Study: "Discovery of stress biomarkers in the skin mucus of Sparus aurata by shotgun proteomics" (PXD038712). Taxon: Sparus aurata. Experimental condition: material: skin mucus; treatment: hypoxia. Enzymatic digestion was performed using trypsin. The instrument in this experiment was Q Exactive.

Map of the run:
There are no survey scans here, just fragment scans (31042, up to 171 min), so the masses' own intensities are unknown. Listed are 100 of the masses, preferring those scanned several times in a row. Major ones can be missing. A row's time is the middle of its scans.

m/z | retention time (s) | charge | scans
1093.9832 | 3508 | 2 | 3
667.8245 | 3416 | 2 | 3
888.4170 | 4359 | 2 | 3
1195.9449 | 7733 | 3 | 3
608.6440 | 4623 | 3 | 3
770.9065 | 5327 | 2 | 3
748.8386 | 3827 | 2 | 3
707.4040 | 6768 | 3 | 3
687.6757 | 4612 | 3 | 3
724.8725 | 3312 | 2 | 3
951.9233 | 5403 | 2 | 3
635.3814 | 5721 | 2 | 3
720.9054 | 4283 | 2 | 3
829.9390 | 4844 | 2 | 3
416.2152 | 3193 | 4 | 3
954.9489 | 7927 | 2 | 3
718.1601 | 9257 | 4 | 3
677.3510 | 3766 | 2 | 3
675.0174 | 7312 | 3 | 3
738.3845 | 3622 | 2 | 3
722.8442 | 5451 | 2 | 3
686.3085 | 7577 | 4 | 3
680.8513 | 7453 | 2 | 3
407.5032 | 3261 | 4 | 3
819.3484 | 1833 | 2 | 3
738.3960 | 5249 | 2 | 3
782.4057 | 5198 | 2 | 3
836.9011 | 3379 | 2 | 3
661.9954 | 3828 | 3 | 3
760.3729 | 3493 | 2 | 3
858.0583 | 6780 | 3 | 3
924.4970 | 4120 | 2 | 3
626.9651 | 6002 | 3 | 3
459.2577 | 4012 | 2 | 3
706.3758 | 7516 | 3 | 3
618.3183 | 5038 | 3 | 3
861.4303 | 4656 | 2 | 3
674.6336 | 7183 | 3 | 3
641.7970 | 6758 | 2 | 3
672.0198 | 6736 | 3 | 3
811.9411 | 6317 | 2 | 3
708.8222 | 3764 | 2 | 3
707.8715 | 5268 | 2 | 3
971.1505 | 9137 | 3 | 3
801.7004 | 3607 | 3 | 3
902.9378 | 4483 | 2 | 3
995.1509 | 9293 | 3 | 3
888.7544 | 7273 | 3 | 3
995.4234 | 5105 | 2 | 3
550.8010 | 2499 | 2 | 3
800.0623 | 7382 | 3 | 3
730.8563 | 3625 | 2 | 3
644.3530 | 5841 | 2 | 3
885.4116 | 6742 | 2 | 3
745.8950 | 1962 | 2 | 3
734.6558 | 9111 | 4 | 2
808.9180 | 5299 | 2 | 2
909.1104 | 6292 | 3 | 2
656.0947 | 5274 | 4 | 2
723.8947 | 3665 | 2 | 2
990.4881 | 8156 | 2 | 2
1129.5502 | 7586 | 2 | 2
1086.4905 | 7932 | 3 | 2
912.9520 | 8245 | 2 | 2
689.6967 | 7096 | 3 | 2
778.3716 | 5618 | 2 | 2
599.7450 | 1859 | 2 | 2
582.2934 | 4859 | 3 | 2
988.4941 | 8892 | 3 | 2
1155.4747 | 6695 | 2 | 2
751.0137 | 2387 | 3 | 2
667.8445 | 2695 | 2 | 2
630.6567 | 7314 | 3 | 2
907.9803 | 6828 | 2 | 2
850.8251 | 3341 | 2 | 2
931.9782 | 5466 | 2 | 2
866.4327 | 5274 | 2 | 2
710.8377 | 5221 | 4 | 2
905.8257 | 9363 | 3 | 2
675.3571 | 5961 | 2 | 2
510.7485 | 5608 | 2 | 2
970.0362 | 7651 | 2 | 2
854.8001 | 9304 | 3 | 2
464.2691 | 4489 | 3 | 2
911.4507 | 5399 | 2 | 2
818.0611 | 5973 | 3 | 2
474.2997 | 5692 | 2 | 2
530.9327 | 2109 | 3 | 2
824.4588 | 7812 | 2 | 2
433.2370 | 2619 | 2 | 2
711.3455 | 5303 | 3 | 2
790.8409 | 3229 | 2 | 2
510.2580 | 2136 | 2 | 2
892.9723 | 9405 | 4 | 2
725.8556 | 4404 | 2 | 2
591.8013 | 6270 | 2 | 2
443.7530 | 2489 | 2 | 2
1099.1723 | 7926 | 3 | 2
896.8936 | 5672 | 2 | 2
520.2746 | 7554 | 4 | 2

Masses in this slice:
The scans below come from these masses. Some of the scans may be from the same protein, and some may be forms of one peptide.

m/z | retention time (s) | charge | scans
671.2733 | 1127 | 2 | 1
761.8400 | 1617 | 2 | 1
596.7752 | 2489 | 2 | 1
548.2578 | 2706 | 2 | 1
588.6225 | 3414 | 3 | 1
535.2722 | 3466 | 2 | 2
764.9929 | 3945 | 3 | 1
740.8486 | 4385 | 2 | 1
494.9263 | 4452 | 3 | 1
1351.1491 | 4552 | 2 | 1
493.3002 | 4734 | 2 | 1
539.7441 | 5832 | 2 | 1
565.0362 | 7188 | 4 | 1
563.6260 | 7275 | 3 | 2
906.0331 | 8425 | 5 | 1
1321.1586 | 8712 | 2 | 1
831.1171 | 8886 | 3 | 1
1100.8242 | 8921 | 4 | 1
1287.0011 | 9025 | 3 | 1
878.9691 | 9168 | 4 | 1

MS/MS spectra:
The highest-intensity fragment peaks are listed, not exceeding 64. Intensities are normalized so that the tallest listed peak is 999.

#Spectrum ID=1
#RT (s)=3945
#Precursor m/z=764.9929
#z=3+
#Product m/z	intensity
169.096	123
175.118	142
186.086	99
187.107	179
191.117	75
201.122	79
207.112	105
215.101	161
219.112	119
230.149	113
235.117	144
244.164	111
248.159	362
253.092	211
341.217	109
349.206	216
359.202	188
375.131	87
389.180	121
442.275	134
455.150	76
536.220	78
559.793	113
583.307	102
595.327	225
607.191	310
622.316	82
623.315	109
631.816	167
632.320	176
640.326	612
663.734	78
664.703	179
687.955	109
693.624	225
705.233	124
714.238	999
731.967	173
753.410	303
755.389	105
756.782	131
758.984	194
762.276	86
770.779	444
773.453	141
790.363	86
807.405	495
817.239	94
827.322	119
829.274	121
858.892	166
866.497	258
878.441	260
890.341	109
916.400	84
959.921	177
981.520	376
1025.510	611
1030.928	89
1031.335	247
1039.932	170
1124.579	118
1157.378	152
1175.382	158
Assignments: 187.107 a2 | 215.101 b2 | 230.149 y2-H2O | 248.159 y2 | 253.092 DH internal | 349.206 y3 | 375.131 b3 | 455.150 SDHD internal | 559.793 y10 2+ | 583.307 y5 | 622.316 y6-H2O | 631.816 y12 2+ | 632.320 y12 2+ 13C | 640.326 y6 | 693.624 y19 3+ | 705.233 b13-H2O 2+ | 731.967 y20 3+ | 753.410 y7 | 758.984 parent-H2O 3+ | 770.779 b14 2+ | 790.363 y15 2+ | 827.322 b15 2+ | 829.274 b7 | 858.892 y16 2+ | 866.497 y8 | 890.341 b17-H2O 2+ | 916.400 y17 2+ | 959.921 y18 2+ | 981.520 y9 | 1030.928 y19-H2O 2+ | 1031.335 b9 | 1039.932 y19 2+ | 1157.378 b11-H2O | 1175.382 b11
Best candidate: VDC[Carbamidomethyl]SDHDSDGSHDLIGSFTTK - 99%
Source protein: Copine-3 (CPNE1, A0A671YCU1)

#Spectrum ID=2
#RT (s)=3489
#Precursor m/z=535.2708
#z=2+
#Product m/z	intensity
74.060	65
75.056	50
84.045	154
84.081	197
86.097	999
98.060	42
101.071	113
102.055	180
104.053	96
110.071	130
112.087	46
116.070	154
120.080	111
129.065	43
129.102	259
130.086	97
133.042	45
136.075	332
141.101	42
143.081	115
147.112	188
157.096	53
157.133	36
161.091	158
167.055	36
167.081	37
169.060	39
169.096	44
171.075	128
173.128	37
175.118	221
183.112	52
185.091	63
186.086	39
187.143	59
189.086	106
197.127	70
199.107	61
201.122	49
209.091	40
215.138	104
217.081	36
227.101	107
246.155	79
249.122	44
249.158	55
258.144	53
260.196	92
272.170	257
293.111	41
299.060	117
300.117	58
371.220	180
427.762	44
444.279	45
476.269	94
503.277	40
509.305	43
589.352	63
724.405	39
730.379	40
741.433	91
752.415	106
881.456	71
Assignments: 74.060 T immonium | 84.045 E-H2O immonium | 84.081 K-NH3 immonium | 86.097 L/I immonium | 102.055 E immonium | 129.102 y1-H2O | 130.086 y1-NH3 | 136.075 Y immonium | 147.112 y1 | 161.091 a2 | 171.075 b2-H2O | 189.086 b2 | 260.196 y2 | 300.117 b3-H2O | 476.269 y4 | 589.352 y5 | 752.415 y6 | 881.456 y7
Best candidate: STEYLSELK - 90%
Source protein: Apolipoprotein Eb (apoeb, A0A2R2UKZ3)

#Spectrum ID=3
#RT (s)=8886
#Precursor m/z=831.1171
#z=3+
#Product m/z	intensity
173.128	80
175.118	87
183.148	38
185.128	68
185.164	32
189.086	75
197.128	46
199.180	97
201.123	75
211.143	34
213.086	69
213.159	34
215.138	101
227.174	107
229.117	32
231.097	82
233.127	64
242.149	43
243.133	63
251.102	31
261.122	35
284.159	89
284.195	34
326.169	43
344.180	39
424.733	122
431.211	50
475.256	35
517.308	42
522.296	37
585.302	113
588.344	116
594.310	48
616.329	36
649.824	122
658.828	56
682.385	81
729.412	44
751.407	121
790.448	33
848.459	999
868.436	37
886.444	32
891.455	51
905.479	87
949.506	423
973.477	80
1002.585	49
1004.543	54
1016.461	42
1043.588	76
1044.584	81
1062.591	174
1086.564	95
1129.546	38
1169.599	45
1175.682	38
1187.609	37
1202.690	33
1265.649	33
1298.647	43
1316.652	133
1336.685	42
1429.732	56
Assignments: 173.128 SL-CO internal | 175.118 y1 | 189.086 b2 | 197.128 LT-H2O internal | 199.180 LL-CO internal | 201.123 SL internal | 213.086 TE-H2O internal | 215.138 LT internal | 227.174 LL internal | 229.117 ID internal | 231.097 TE internal | 233.127 PY-CO internal | 242.149 QI internal | 243.133 LE internal | 261.122 PY internal | 284.159 b3-H2O | 326.169 ELT-H2O internal | 344.180 ELT internal | 424.733 y7 2+ | 431.211 b4 | 475.256 y8 2+ | 517.308 y4 | 585.302 b11-H2O 2+ | 588.344 y5 | 594.310 b11 2+ | 616.329 b6 | 649.824 b12-H2O 2+ | 658.828 b12 2+ | 729.412 b7 | 751.407 y6 | 848.459 y7 | 949.506 y8 | 973.477 b9 | 1044.584 y9-H2O | 1062.591 y9 | 1086.564 b10 | 1169.599 b11-H2O | 1175.682 y10 | 1187.609 b11 | 1298.647 b12-H2O | 1316.652 b12 | 1429.732 b13
Best candidate: TSLEGKIDELTELLTPYATQIR - 99%
Source protein: Apolipoprotein Eb (apoeb, A0A2R2UKZ3)

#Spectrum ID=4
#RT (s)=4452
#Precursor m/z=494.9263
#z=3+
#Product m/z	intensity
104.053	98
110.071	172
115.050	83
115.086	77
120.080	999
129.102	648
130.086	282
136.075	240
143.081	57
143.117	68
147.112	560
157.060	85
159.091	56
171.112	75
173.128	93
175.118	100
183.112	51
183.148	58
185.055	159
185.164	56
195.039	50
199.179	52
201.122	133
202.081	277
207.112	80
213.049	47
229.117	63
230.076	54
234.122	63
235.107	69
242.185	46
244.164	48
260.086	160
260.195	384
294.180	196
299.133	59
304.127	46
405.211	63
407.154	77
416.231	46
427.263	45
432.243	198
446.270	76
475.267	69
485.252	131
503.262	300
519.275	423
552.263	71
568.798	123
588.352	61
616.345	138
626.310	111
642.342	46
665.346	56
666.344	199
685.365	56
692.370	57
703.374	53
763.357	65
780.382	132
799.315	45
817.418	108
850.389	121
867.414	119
Assignments: 104.053 M immonium | 120.080 F immonium | 129.102 y1-H2O | 130.086 y1-NH3 | 147.112 y1 | 173.128 SI-CO internal | 183.112 SI-H2O internal | 201.122 SI internal | 202.081 SN internal | 207.112 FS-CO internal | 229.117 DI internal | 235.107 FS internal | 242.185 y2-H2O | 260.086 SGD internal | 260.195 y2 | 407.154 FSGD internal | 416.231 b4 | 432.243 y4 | 475.267 a5 | 485.252 b5-H2O | 503.262 b5 | 519.275 y5 | 588.352 a6 | 616.345 b6 | 666.344 y6 | 685.365 b7-H2O | 703.374 b7 | 763.357 y7-NH3 | 780.382 y7 | 817.418 b8 | 850.389 y8-NH3 | 867.414 y8
Best candidate: KVGMSISNFSGDIK - 99%
Source protein: Plastin-3 (LOC115568982, A0A671WPF7)

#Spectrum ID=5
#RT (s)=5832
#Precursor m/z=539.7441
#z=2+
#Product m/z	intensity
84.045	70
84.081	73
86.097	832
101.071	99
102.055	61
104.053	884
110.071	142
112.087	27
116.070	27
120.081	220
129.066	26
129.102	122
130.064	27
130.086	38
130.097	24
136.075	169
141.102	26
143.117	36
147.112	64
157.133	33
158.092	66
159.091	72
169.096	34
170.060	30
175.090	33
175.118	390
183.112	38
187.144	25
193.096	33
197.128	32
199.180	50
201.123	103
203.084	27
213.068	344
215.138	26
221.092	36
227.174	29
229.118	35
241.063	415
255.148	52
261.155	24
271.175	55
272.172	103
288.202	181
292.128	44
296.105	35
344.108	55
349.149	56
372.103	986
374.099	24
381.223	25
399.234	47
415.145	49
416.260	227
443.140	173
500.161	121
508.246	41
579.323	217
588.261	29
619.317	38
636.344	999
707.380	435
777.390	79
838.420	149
Assignments: 84.045 Q-NH3 immonium | 86.097 L/I immonium | 101.071 Q immonium | 104.053 M immonium | 112.087 R-NH3 immonium | 129.066 AG internal | 136.075 Y immonium | 158.092 y1-NH3 | 175.090 MA-CO internal | 175.118 y1 | 193.096 GY-CO internal | 203.084 MA internal | 213.068 a2 | 221.092 GY internal | 241.063 b2 | 271.175 y2-NH3 | 288.202 y2 | 292.128 YQ internal | 344.108 a3 | 349.149 GYQ internal | 372.103 b3 | 399.234 y3-NH3 | 415.145 a4 | 416.260 y3 | 443.140 b4 | 500.161 b5 | 579.323 y4 | 619.317 y5-NH3 | 636.344 y5 | 707.380 y6 | 838.420 y7
Best candidate: C[Pyro-carbamidomethyl]PMAGYQIR - 75% / another sequence or form - 25%
Source protein: Plastin-3 (LOC115568982, A0A671WPF7), if the peptide is right

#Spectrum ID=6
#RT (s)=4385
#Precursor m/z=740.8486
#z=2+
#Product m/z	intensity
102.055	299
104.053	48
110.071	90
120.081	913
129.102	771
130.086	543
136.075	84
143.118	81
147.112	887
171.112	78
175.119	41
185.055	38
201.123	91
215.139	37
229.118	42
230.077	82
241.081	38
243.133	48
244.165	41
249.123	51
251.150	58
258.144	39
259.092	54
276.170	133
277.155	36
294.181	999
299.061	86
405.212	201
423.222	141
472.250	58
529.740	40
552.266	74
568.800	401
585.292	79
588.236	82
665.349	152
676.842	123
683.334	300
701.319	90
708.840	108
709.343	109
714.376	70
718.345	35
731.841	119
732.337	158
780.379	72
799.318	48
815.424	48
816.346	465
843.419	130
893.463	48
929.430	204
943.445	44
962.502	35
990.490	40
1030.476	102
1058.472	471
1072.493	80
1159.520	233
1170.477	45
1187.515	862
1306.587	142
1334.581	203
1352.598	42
Assignments: 102.055 E immonium | 120.081 F immonium | 129.102 y1-H2O | 130.086 y1-NH3 | 147.112 y1 | 201.123 ID-CO internal | 215.139 LE-CO internal | 229.118 ID internal | 230.077 b2 | 241.081 EE-H2O internal | 243.133 LE internal | 259.092 EE internal | 276.170 y2-H2O | 277.155 y2-NH3 | 294.181 y2 | 405.212 y3-H2O | 423.222 y3 | 472.250 DSRI internal | 529.740 b9 2+ | 552.266 y4 | 568.800 y9 2+ | 588.236 b5 | 665.349 y5 | 683.334 y11 2+ | 701.319 b6 | 731.841 parent-H2O 2+ | 732.337 parent-NH3 2+ | 780.379 y6 | 799.318 b7-NH3 | 816.346 b7 | 893.463 y7 | 929.430 b8 | 1030.476 a9 | 1058.472 b9 | 1159.520 a10 | 1187.515 b10 | 1306.587 a11 | 1334.581 b11
Best candidate: DNDSRIDLEEFK - 99%
Source protein: Plastin-3 (LOC115568982, A0A671WPF7)

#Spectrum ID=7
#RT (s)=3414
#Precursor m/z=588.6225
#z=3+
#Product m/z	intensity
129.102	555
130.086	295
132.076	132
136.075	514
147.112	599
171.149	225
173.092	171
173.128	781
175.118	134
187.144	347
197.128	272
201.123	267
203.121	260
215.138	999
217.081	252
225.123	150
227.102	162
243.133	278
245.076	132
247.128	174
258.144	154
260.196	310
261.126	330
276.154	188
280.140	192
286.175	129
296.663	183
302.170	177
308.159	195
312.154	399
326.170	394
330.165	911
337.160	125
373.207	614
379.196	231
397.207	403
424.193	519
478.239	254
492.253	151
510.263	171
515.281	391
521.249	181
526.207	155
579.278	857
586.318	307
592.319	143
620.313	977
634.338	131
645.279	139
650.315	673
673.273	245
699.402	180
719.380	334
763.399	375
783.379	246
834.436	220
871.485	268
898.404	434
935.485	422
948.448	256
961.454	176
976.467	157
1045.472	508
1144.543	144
Assignments: 129.102 y1-H2O | 130.086 y1-NH3 | 147.112 y1 | 258.144 y2-H2O | 261.126 b6 2+ | 276.154 y2 | 280.140 b3 | 337.160 b4 | 373.207 y3 | 424.193 b5 | 492.253 y4-H2O | 510.263 y4 | 521.249 b6 | 526.207 DC[Carbamidomethyl]IH internal | 592.319 a7 | 620.313 b7 | 719.380 b8 | 783.379 y6 | 898.404 y7 | 1045.472 y8 | 1144.543 y9
Best candidate: AAHGSPVVFDC[Carbamidomethyl]IHPEK - 99%
Source protein: a variant or close relative of Copine-3 (CPNE1, A0A671YCU1)
Apparently also in the isolation window: EITALAPSTM[Oxidation]K/2 at m/z 589.31, with 243.133 b2 | 579.278 y5 | 650.315 y6 | 763.399 y7 | 834.436 y8 | 935.485 y9

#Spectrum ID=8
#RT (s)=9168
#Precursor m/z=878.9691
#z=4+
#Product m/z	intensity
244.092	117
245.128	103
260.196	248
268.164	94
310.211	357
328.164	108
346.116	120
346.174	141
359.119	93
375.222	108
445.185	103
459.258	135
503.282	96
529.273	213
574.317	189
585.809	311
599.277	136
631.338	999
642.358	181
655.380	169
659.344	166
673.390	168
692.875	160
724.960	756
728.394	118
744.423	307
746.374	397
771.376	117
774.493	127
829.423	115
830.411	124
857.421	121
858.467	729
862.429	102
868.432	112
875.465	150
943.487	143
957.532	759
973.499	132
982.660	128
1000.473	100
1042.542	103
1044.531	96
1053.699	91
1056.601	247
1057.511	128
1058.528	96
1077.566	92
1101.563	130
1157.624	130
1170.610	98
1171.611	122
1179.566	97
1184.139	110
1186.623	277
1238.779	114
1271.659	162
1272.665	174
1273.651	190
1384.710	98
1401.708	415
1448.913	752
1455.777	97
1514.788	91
Assignments: 244.092 EN internal | 245.128 PF internal | 260.196 y2 | 328.164 TPF-H2O internal | 346.116 GC[Carbamidomethyl]Q internal | 346.174 TPF internal | 375.222 y3 | 445.185 GC[Carbamidomethyl]QV internal | 459.258 b4 | 503.282 y4 | 574.317 y5 | 631.338 y6 | 655.380 b6-H2O | 673.390 b6 | 744.423 y7 | 858.467 y8 | 957.532 y9 | 1044.531 b9 | 1056.601 y10 | 1157.624 b10 | 1171.611 parent 3+ | 1271.659 b11 | 1272.665 b11 13C | 1401.708 y13 | 1455.777 b13 | 1514.788 y14
Best candidate: LTPFTIQENLNLALNSASAIGC[Carbamidomethyl]QVVNIGAQDLK - 99%
Source protein: Plastin-3 (LOC115568982, A0A671WPF7)

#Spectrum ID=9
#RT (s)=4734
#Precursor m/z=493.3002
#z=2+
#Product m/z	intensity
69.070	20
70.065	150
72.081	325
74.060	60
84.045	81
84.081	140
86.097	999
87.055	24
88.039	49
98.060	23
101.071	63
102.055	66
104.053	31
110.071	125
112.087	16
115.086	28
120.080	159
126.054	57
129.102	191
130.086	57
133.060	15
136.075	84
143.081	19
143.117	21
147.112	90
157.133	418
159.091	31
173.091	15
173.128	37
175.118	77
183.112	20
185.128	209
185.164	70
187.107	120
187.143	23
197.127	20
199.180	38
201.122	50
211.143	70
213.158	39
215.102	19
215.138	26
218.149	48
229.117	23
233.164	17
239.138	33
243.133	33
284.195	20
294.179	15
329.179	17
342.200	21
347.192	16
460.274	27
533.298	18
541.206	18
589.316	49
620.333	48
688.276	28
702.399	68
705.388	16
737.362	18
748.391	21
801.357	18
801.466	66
Assignments: 72.081 V immonium | 84.045 E-H2O immonium | 84.081 K-NH3 immonium | 86.097 L/I immonium | 102.055 E immonium | 129.102 y1-H2O | 130.086 y1-NH3 | 147.112 y1 | 157.133 a2 | 185.128 b2 | 185.164 IV-CO internal | 201.122 y2-NH3 | 213.158 IV internal | 215.138 LE-CO internal | 218.149 y2 | 243.133 LE internal | 284.195 b3 | 329.179 y3-H2O | 342.200 VLE internal | 347.192 y3 | 460.274 y4 | 589.316 y5 | 702.399 y6 | 801.466 y7
Best candidate: AIVLELEAK - 99%
Source protein: Copine-3 (CPNE1, A0A671YCU1)

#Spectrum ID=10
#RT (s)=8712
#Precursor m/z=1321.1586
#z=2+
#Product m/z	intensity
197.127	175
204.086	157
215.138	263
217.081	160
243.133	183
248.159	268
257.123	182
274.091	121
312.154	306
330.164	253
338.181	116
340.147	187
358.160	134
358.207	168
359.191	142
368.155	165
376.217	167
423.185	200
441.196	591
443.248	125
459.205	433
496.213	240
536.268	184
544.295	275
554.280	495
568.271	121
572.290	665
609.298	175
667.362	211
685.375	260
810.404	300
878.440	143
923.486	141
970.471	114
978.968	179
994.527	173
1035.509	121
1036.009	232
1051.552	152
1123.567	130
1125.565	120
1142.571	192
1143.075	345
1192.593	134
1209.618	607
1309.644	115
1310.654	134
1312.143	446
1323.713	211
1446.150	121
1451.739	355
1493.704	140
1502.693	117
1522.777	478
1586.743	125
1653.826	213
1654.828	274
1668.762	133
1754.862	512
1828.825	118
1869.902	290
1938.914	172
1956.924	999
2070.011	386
Assignments: 215.138 a2 | 217.081 DT internal | 243.133 b2 | 248.159 y2 | 330.164 a3 | 340.147 b3-H2O | 358.160 b3 | 358.207 y3-H2O | 359.191 y3-NH3 | 376.217 y3 | 441.196 b4-H2O | 443.248 LDTL internal | 459.205 b4 | 544.295 a5 | 554.280 b5-H2O | 572.290 b5 | 667.362 b6-H2O | 685.375 b6 | 970.471 b9-H2O | 978.968 y17 2+ | 1035.509 y18 2+ | 1036.009 y18 2+ 13C | 1051.552 y8 | 1142.571 y20 2+ | 1143.075 y20 2+ 13C | 1192.593 y10-NH3 | 1209.618 y10 | 1312.143 parent-H2O 2+ | 1451.739 y12 | 1522.777 y13 | 1653.826 y14 | 1654.828 y14 13C | 1754.862 y15 | 1869.902 y16 | 1938.914 y17-H2O | 1956.924 y17 | 2070.011 y18
Best candidate: ELDTLISDTMAELGTYRENIQTK - 99%
Source protein: Apolipoprotein Eb (apoeb, A0A2R2UKZ3)

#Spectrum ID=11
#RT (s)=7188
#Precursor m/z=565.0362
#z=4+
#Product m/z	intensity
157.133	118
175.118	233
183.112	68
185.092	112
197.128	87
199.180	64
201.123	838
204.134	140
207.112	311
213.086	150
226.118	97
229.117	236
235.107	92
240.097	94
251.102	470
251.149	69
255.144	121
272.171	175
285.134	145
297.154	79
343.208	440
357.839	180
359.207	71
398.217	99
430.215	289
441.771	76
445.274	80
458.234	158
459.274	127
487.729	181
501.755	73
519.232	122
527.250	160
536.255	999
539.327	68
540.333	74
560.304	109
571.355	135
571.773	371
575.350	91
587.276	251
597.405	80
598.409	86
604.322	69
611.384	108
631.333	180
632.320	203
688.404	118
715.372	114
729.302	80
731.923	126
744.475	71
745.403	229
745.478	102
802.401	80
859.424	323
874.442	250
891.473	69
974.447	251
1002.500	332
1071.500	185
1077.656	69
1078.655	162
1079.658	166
Assignments: 175.118 y1 | 185.092 PD-CO internal | 207.112 a2 | 213.086 PD internal | 235.107 b2 | 251.149 HL internal | 255.144 y2-NH3 | 272.171 y2 | 285.134 y5-H2O 2+ | 343.208 y3 | 357.839 y10 3+ | 398.217 FHL internal | 430.215 y8 2+ | 458.234 y4 | 487.729 y9 2+ | 501.755 b8 2+ | 519.232 b4 | 527.250 y10-H2O 2+ | 536.255 y10 2+ | 571.773 y11 2+ | 587.276 y5 | 604.322 a5 | 632.320 b5 | 715.372 y6 | 745.403 b6 | 802.401 y7 | 859.424 y8 | 874.442 b7 | 974.447 y9 | 1002.500 b8 | 1071.500 y10
Best candidate: AYFHLLEQIAPDGSKEDAPR - 99%
Source protein: Plastin-3 (LOC115568982, A0A671WPF7)

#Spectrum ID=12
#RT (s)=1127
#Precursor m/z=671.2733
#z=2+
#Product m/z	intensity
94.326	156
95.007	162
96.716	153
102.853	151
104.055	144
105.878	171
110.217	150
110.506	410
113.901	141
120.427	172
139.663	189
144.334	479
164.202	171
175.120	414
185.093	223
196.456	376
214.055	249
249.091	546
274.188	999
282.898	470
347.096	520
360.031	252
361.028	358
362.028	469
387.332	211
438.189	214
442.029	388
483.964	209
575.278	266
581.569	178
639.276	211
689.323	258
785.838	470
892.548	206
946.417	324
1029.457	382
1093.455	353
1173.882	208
Assignments: 104.055 M immonium | 175.120 y1 | 185.093 b2-CH4SO | 249.091 b2 | 274.188 y2 | 575.278 y5 | 639.276 parent-CH4SO 2+ | 689.323 y6 | 946.417 y8 | 1029.457 y9-CH4SO | 1093.455 y9
Best candidate: TM[Oxidation]M[Oxidation]EQNGEDVR - 99%
Source protein: Apolipoprotein Eb (apoeb, A0A2R2UKZ3)

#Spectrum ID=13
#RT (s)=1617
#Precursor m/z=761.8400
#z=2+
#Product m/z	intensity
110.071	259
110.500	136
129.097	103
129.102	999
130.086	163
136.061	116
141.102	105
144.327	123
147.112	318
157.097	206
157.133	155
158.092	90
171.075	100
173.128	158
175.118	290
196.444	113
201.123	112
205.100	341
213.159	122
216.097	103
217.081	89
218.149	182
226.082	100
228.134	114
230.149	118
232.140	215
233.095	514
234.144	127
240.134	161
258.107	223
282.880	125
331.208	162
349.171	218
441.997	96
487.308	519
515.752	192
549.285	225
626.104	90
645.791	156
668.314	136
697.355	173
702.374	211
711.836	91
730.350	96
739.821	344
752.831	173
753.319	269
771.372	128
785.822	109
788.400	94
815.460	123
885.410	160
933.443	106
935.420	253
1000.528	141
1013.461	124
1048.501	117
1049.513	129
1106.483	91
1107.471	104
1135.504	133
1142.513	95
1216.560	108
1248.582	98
Assignments: 158.092 y1-NH3 | 175.118 y1 | 205.100 a2 | 232.140 y2 | 233.095 b2 | 487.308 y4 | 515.752 y9 2+ | 645.791 y11 2+ | 752.831 parent-H2O 2+ | 753.319 parent-NH3 2+ | 771.372 y7-NH3 | 788.400 y7 | 885.410 y8-NH3 | 1142.513 y10-NH3
Best candidate: TMMEQNGEDVRGR - 99%
Source protein: Apolipoprotein Eb (apoeb, A0A2R2UKZ3)

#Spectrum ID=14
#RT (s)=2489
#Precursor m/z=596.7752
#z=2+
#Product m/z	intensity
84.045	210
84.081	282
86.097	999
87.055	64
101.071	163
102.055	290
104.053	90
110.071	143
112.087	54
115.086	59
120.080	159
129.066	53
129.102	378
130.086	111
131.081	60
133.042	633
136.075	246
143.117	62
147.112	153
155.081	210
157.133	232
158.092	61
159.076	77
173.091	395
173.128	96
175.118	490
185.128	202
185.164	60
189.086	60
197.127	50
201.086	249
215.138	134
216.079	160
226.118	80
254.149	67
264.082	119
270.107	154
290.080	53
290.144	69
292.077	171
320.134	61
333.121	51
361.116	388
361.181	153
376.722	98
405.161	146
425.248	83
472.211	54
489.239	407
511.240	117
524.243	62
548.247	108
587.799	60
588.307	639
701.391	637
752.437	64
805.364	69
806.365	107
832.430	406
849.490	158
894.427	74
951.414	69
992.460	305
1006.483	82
Assignments: 84.045 E-H2O immonium | 86.097 L/I immonium | 101.071 Q immonium | 102.055 E immonium | 104.053 M immonium | 112.087 R-NH3 immonium | 133.042 C(cam) immonium | 158.092 y1-NH3 | 173.091 a2 | 175.118 y1 | 201.086 b2 | 264.082 C[Carbamidomethyl]M-CO internal | 290.080 EC[Carbamidomethyl] internal | 290.144 y2 | 292.077 C[Carbamidomethyl]M internal | 333.121 a3 | 361.116 b3 | 361.181 y3 | 405.161 C[Carbamidomethyl]ML internal | 472.211 y4-NH3 | 489.239 y4 | 588.307 y5 | 701.391 y6 | 832.430 y7 | 992.460 y8
Best candidate: AEC[Carbamidomethyl]MLVQADR - 99%
Source protein: Plastin-3 (LOC115568982, A0A671WPF7)

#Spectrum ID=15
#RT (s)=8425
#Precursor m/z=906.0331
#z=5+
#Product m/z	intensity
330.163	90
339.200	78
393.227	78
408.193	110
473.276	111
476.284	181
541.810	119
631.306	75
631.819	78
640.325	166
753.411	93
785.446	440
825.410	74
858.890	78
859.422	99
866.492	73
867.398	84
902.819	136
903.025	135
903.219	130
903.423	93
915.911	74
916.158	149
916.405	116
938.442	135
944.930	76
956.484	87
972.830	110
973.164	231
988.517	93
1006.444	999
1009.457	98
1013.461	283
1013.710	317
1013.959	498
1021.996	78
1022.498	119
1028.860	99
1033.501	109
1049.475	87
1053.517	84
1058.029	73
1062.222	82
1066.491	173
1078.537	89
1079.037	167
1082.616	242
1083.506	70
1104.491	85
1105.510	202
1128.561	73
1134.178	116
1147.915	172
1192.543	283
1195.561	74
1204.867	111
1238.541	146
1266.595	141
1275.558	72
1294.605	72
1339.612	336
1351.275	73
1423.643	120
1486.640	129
Against scan 1, this peptide measures about 2233.17 Da heavier. Shared peaks include that scan's y6, y7, y8, y12 2+, y16 2+ and y17 2+.
Assignments: 476.284 b4 | 631.819 y12 2+ | 640.325 y6 | 753.411 y7 | 858.890 y16 2+ | 866.492 y8 | 916.405 y17 2+
Best candidate: KFTVPLQTFC[Carbamidomethyl]SSDLDRPLKVDC[Carbamidomethyl]SDHDSDGSHDLIGSFTTK - 60% / another sequence or form - 40%
Source protein: Copine-3 (CPNE1, A0A671YCU1), if the peptide is right

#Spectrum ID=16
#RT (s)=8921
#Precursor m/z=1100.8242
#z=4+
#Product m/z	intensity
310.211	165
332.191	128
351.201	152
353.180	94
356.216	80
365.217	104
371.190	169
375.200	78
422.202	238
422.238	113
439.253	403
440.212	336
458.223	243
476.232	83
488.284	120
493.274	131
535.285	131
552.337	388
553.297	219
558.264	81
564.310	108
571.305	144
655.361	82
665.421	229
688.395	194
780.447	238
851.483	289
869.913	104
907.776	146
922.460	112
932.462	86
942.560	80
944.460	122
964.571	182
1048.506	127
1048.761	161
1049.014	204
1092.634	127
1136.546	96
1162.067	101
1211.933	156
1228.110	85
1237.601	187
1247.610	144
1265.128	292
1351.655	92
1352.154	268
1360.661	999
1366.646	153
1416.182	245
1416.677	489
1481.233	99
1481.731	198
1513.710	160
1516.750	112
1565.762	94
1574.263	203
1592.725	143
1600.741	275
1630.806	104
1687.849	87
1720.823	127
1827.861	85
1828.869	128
Assignments: 310.211 IPV internal | 332.191 y3 | 356.216 LEL internal | 371.190 b4-H2O | 439.253 PVLE internal | 458.223 b5-H2O | 476.232 b5 | 552.337 PVLEL internal | 571.305 b6-H2O | 665.421 PVLELI internal | 688.395 y6 | 932.462 y8 | 1162.067 y20 2+ | 1247.610 y11 | 1351.655 y24-H2O 2+ | 1352.154 y24-NH3 2+ | 1360.661 y24 2+ | 1416.182 y25-NH3 2+ | 1416.677 y25-NH3 2+ 13C | 1481.233 y26 2+ | 1481.731 y26 2+ 13C | 1516.750 y27 2+ | 1565.762 y28-NH3 2+ | 1574.263 y28 2+ | 1592.725 y14 | 1630.806 y29 2+ | 1720.823 y15
Best candidate: SISTSIPVLELIDALQPNSVNFELVKTEDLSDEDKLDNAK - 90%
Source protein: Plastin-3 (LOC115568982, A0A671WPF7)

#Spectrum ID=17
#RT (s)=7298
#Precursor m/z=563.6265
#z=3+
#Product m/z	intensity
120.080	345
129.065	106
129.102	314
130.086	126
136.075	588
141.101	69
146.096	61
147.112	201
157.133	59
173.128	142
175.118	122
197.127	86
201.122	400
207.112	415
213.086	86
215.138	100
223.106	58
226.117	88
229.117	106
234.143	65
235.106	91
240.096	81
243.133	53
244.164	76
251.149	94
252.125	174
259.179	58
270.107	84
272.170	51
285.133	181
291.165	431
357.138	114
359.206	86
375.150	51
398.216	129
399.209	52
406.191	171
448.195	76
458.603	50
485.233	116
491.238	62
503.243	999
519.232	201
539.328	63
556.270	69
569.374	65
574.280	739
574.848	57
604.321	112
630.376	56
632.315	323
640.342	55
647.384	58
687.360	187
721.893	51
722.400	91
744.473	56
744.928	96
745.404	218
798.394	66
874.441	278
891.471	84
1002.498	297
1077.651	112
Against scan 11, the neutral mass is about 568.26 Da lighter. Shared peaks include that scan's b2, b4, b5, b6, b7 and b8. Moved by the same mass: scan 11's y6 to 147.112 (y1 here), y7 to 234.143 (y2 here), y8 to 291.165 (y3 here), y9 to 406.191 (y4 here), y10 to 503.243 (y5 here).
Assignments: 120.080 F immonium | 129.102 y1-H2O | 130.086 y1-NH3 | 136.075 Y immonium | 147.112 y1 | 207.112 a2 | 213.086 PD internal | 215.138 LE-CO internal | 234.143 y2 | 235.106 b2 | 243.133 LE internal | 251.149 HL internal | 252.125 y5 2+ | 270.107 PDG internal | 285.133 FH internal | 291.165 y3 | 357.138 PDGS internal | 398.216 FHL internal | 399.209 y8-H2O 2+ | 406.191 y4 | 448.195 YFH internal | 485.233 y5-H2O | 491.238 a4 | 503.243 y5 | 519.232 b4 | 556.270 y6-H2O | 574.280 y6 | 604.321 a5 | 632.315 b5 | 687.360 y7 | 745.404 b6 | 798.394 y8-NH3 | 874.441 b7 | 1002.498 b8
Best candidate: AYFHLLEQIAPDGSK - 99%
Source protein: Plastin-3 (LOC115568982, A0A671WPF7)

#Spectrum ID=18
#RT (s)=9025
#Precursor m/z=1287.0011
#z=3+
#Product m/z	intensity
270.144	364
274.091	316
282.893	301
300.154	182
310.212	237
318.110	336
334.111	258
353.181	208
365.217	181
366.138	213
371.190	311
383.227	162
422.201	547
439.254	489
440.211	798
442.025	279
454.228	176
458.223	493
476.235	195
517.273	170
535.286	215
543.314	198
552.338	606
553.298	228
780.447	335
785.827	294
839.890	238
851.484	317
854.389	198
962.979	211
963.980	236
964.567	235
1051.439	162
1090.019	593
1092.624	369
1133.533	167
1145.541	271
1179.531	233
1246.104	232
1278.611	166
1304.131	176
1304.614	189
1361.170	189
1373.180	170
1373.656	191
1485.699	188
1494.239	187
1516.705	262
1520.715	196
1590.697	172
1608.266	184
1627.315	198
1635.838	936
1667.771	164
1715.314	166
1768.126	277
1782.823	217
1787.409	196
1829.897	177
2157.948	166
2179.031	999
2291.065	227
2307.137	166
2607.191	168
Relative to scan 16, this peptide measures about 541.29 Da lighter. The peaks in common include scan 16's b5. Moved by the same mass, divided by the ion's charge: scan 16's y14 to 1051.439 (y9 here), y15 to 1179.531 (y10 here), y24 2+ to 1090.019 (y19 2+ here), y27 2+ to 1246.104 (y22 2+ here).
Assignments: 270.144 b3-H2O | 300.154 IDA internal | 310.212 IPV internal | 371.190 b4-H2O | 439.254 PVLE internal | 458.223 b5-H2O | 476.235 b5 | 552.338 PVLEL internal | 1051.439 y9 | 1090.019 y19 2+ | 1145.541 y20-NH3 2+ | 1179.531 y10 | 1246.104 y22 2+ | 1278.611 y11 | 1373.656 y12-H2O | 1520.715 y13 | 1627.315 y29-NH3 2+ | 1635.838 y29 2+ | 1667.771 y14 | 1829.897 y33 2+ | 2179.031 y19 | 2307.137 y20
Best candidate: SISTSIPVLELIDALQPNSVNFELVKTEDLSDEDK - 90%
Source protein: Plastin-3 (LOC115568982, A0A671WPF7)

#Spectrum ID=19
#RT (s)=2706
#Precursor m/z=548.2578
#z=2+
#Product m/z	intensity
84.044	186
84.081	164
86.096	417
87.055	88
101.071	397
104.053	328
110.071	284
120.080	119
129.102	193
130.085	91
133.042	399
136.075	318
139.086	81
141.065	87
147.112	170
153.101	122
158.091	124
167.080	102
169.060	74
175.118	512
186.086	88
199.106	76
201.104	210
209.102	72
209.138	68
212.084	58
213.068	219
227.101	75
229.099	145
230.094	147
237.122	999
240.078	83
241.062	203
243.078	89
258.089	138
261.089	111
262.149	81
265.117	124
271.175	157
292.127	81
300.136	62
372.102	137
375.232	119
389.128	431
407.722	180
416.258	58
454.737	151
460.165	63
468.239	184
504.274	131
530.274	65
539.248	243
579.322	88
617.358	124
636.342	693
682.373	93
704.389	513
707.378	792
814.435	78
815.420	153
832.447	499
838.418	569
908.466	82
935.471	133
Assignments: 84.044 Q-NH3 immonium | 86.096 L/I immonium | 101.071 Q immonium | 104.053 M immonium | 133.042 a1 | 136.075 Y immonium | 158.091 y1-NH3 | 175.118 y1 | 201.104 PM-CO internal | 229.099 PM internal | 230.094 a2 | 240.078 b2-H2O | 258.089 b2 | 271.175 y2-NH3 | 292.127 YQ internal | 300.136 PMA internal | 389.128 b3 | 416.258 y3 | 460.165 b4 | 468.239 y8 2+ | 539.248 parent-H2O 2+ | 579.322 y4 | 636.342 y5 | 707.378 y6 | 838.418 y7 | 935.471 y8
Best candidate: C[Carbamidomethyl]PMAGYQIR - 99%
Source protein: Plastin-3 (LOC115568982, A0A671WPF7)
Apparently also in the isolation window: TYQSLEISR/2 at m/z 548.79, with 262.149 y2 | 265.117 b2 | 375.232 y3 | 504.274 y4 | 617.358 y5 | 704.389 y6 | 832.447 y7

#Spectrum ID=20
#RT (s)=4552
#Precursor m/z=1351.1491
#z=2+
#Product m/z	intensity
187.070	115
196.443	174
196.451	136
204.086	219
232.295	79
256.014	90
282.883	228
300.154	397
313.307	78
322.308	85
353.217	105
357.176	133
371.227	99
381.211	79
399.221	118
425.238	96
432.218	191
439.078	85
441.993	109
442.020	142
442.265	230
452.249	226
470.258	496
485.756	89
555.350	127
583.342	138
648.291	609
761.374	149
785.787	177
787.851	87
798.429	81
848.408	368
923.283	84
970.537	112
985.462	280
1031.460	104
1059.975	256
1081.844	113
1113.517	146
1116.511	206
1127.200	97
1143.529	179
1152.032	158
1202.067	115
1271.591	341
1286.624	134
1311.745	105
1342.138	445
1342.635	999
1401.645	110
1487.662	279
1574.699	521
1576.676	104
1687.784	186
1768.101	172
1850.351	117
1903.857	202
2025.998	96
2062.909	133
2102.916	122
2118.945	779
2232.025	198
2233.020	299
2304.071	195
Assignments: 187.070 b2 | 300.154 b3 | 371.227 a4 | 381.211 b4-H2O | 399.221 b4 | 432.218 y3 | 442.265 a5 | 452.249 b5-H2O | 470.258 b5 | 555.350 a6 | 583.342 b6 | 648.291 y5 | 761.374 y6 | 787.851 y14 2+ | 798.429 b9 | 848.408 y7 | 985.462 y8 | 1031.460 y19 2+ | 1059.975 y20 2+ | 1113.517 y9 | 1116.511 y21 2+ | 1143.529 y22-NH3 2+ | 1152.032 y22 2+ | 1271.591 y11 | 1286.624 y25 2+ | 1342.138 parent-H2O 2+ | 1342.635 parent-NH3 2+ | 1487.662 y13 | 1574.699 y14 | 1687.784 y15 | 1903.857 y17 | 2118.945 y20 | 2232.025 y21 | 2233.020 y21 13C
Best candidate: EGIVAIGGTSEISSEGTQHSISEQER - 99%
Source protein: Plastin-3 (LOC115568982, A0A671WPF7)

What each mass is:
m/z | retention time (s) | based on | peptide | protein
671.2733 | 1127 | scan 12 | TM[Oxidation]M[Oxidation]EQNGEDVR | apoeb
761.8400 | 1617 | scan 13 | TMMEQNGEDVRGR | apoeb
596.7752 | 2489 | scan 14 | AEC[Carbamidomethyl]MLVQADR | Plastin-3 (A0A671WPF7)
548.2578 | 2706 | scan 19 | C[Carbamidomethyl]PMAGYQIR | Plastin-3 (A0A671WPF7)
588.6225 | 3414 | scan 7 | AAHGSPVVFDC[Carbamidomethyl]IHPEK | a variant or close relative of CPNE1
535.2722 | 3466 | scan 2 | STEYLSELK | apoeb
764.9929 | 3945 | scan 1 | VDC[Carbamidomethyl]SDHDSDGSHDLIGSFTTK | CPNE1
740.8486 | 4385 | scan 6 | DNDSRIDLEEFK | Plastin-3 (A0A671WPF7)
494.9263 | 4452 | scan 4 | KVGMSISNFSGDIK | Plastin-3 (A0A671WPF7)
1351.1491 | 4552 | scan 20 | EGIVAIGGTSEISSEGTQHSISEQER | Plastin-3 (A0A671WPF7)
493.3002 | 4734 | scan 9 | AIVLELEAK | CPNE1
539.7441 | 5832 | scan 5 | C[Pyro-carbamidomethyl]PMAGYQIR (uncertain) | Plastin-3 (A0A671WPF7), if the peptide is right
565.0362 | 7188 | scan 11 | AYFHLLEQIAPDGSKEDAPR | Plastin-3 (A0A671WPF7)
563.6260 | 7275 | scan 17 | AYFHLLEQIAPDGSK | Plastin-3 (A0A671WPF7)
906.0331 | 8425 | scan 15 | KFTVPLQTFC[Carbamidomethyl]SSDLDRPLKVDC[Carbamidomethyl]SDHDSDGSHDLIGSFTTK (uncertain) | CPNE1, if the peptide is right
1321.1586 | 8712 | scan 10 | ELDTLISDTMAELGTYRENIQTK | apoeb
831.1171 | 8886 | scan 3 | TSLEGKIDELTELLTPYATQIR | apoeb
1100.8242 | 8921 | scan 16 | SISTSIPVLELIDALQPNSVNFELVKTEDLSDEDKLDNAK | Plastin-3 (A0A671WPF7)
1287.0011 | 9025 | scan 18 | SISTSIPVLELIDALQPNSVNFELVKTEDLSDEDK | Plastin-3 (A0A671WPF7)
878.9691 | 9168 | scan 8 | LTPFTIQENLNLALNSASAIGC[Carbamidomethyl]QVVNIGAQDLK | Plastin-3 (A0A671WPF7)

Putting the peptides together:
- Scans 1, 7 and 9: 3 peptides of Copine-3 (CPNE1, A0A671YCU1) or of its close relatives. Scan 15 may belong here too.
- Scans 2, 3, 10, 12 and 13: 5 peptides of Apolipoprotein Eb (apoeb, A0A2R2UKZ3). These scans cover residues 64-86, 120-141 and 239-260 of its 276 residues.
- Scans 4, 6, 8, 11, 14, 16, 17, 18, 19 and 20: 10 peptides of Plastin-3 (LOC115568982, A0A671WPF7). These scans cover residues 28-36, 45-56, 79-104, 166-198, 261-274, 285-304, 321-330 and 530-569 of its 612 residues. Scan 5 may belong here too.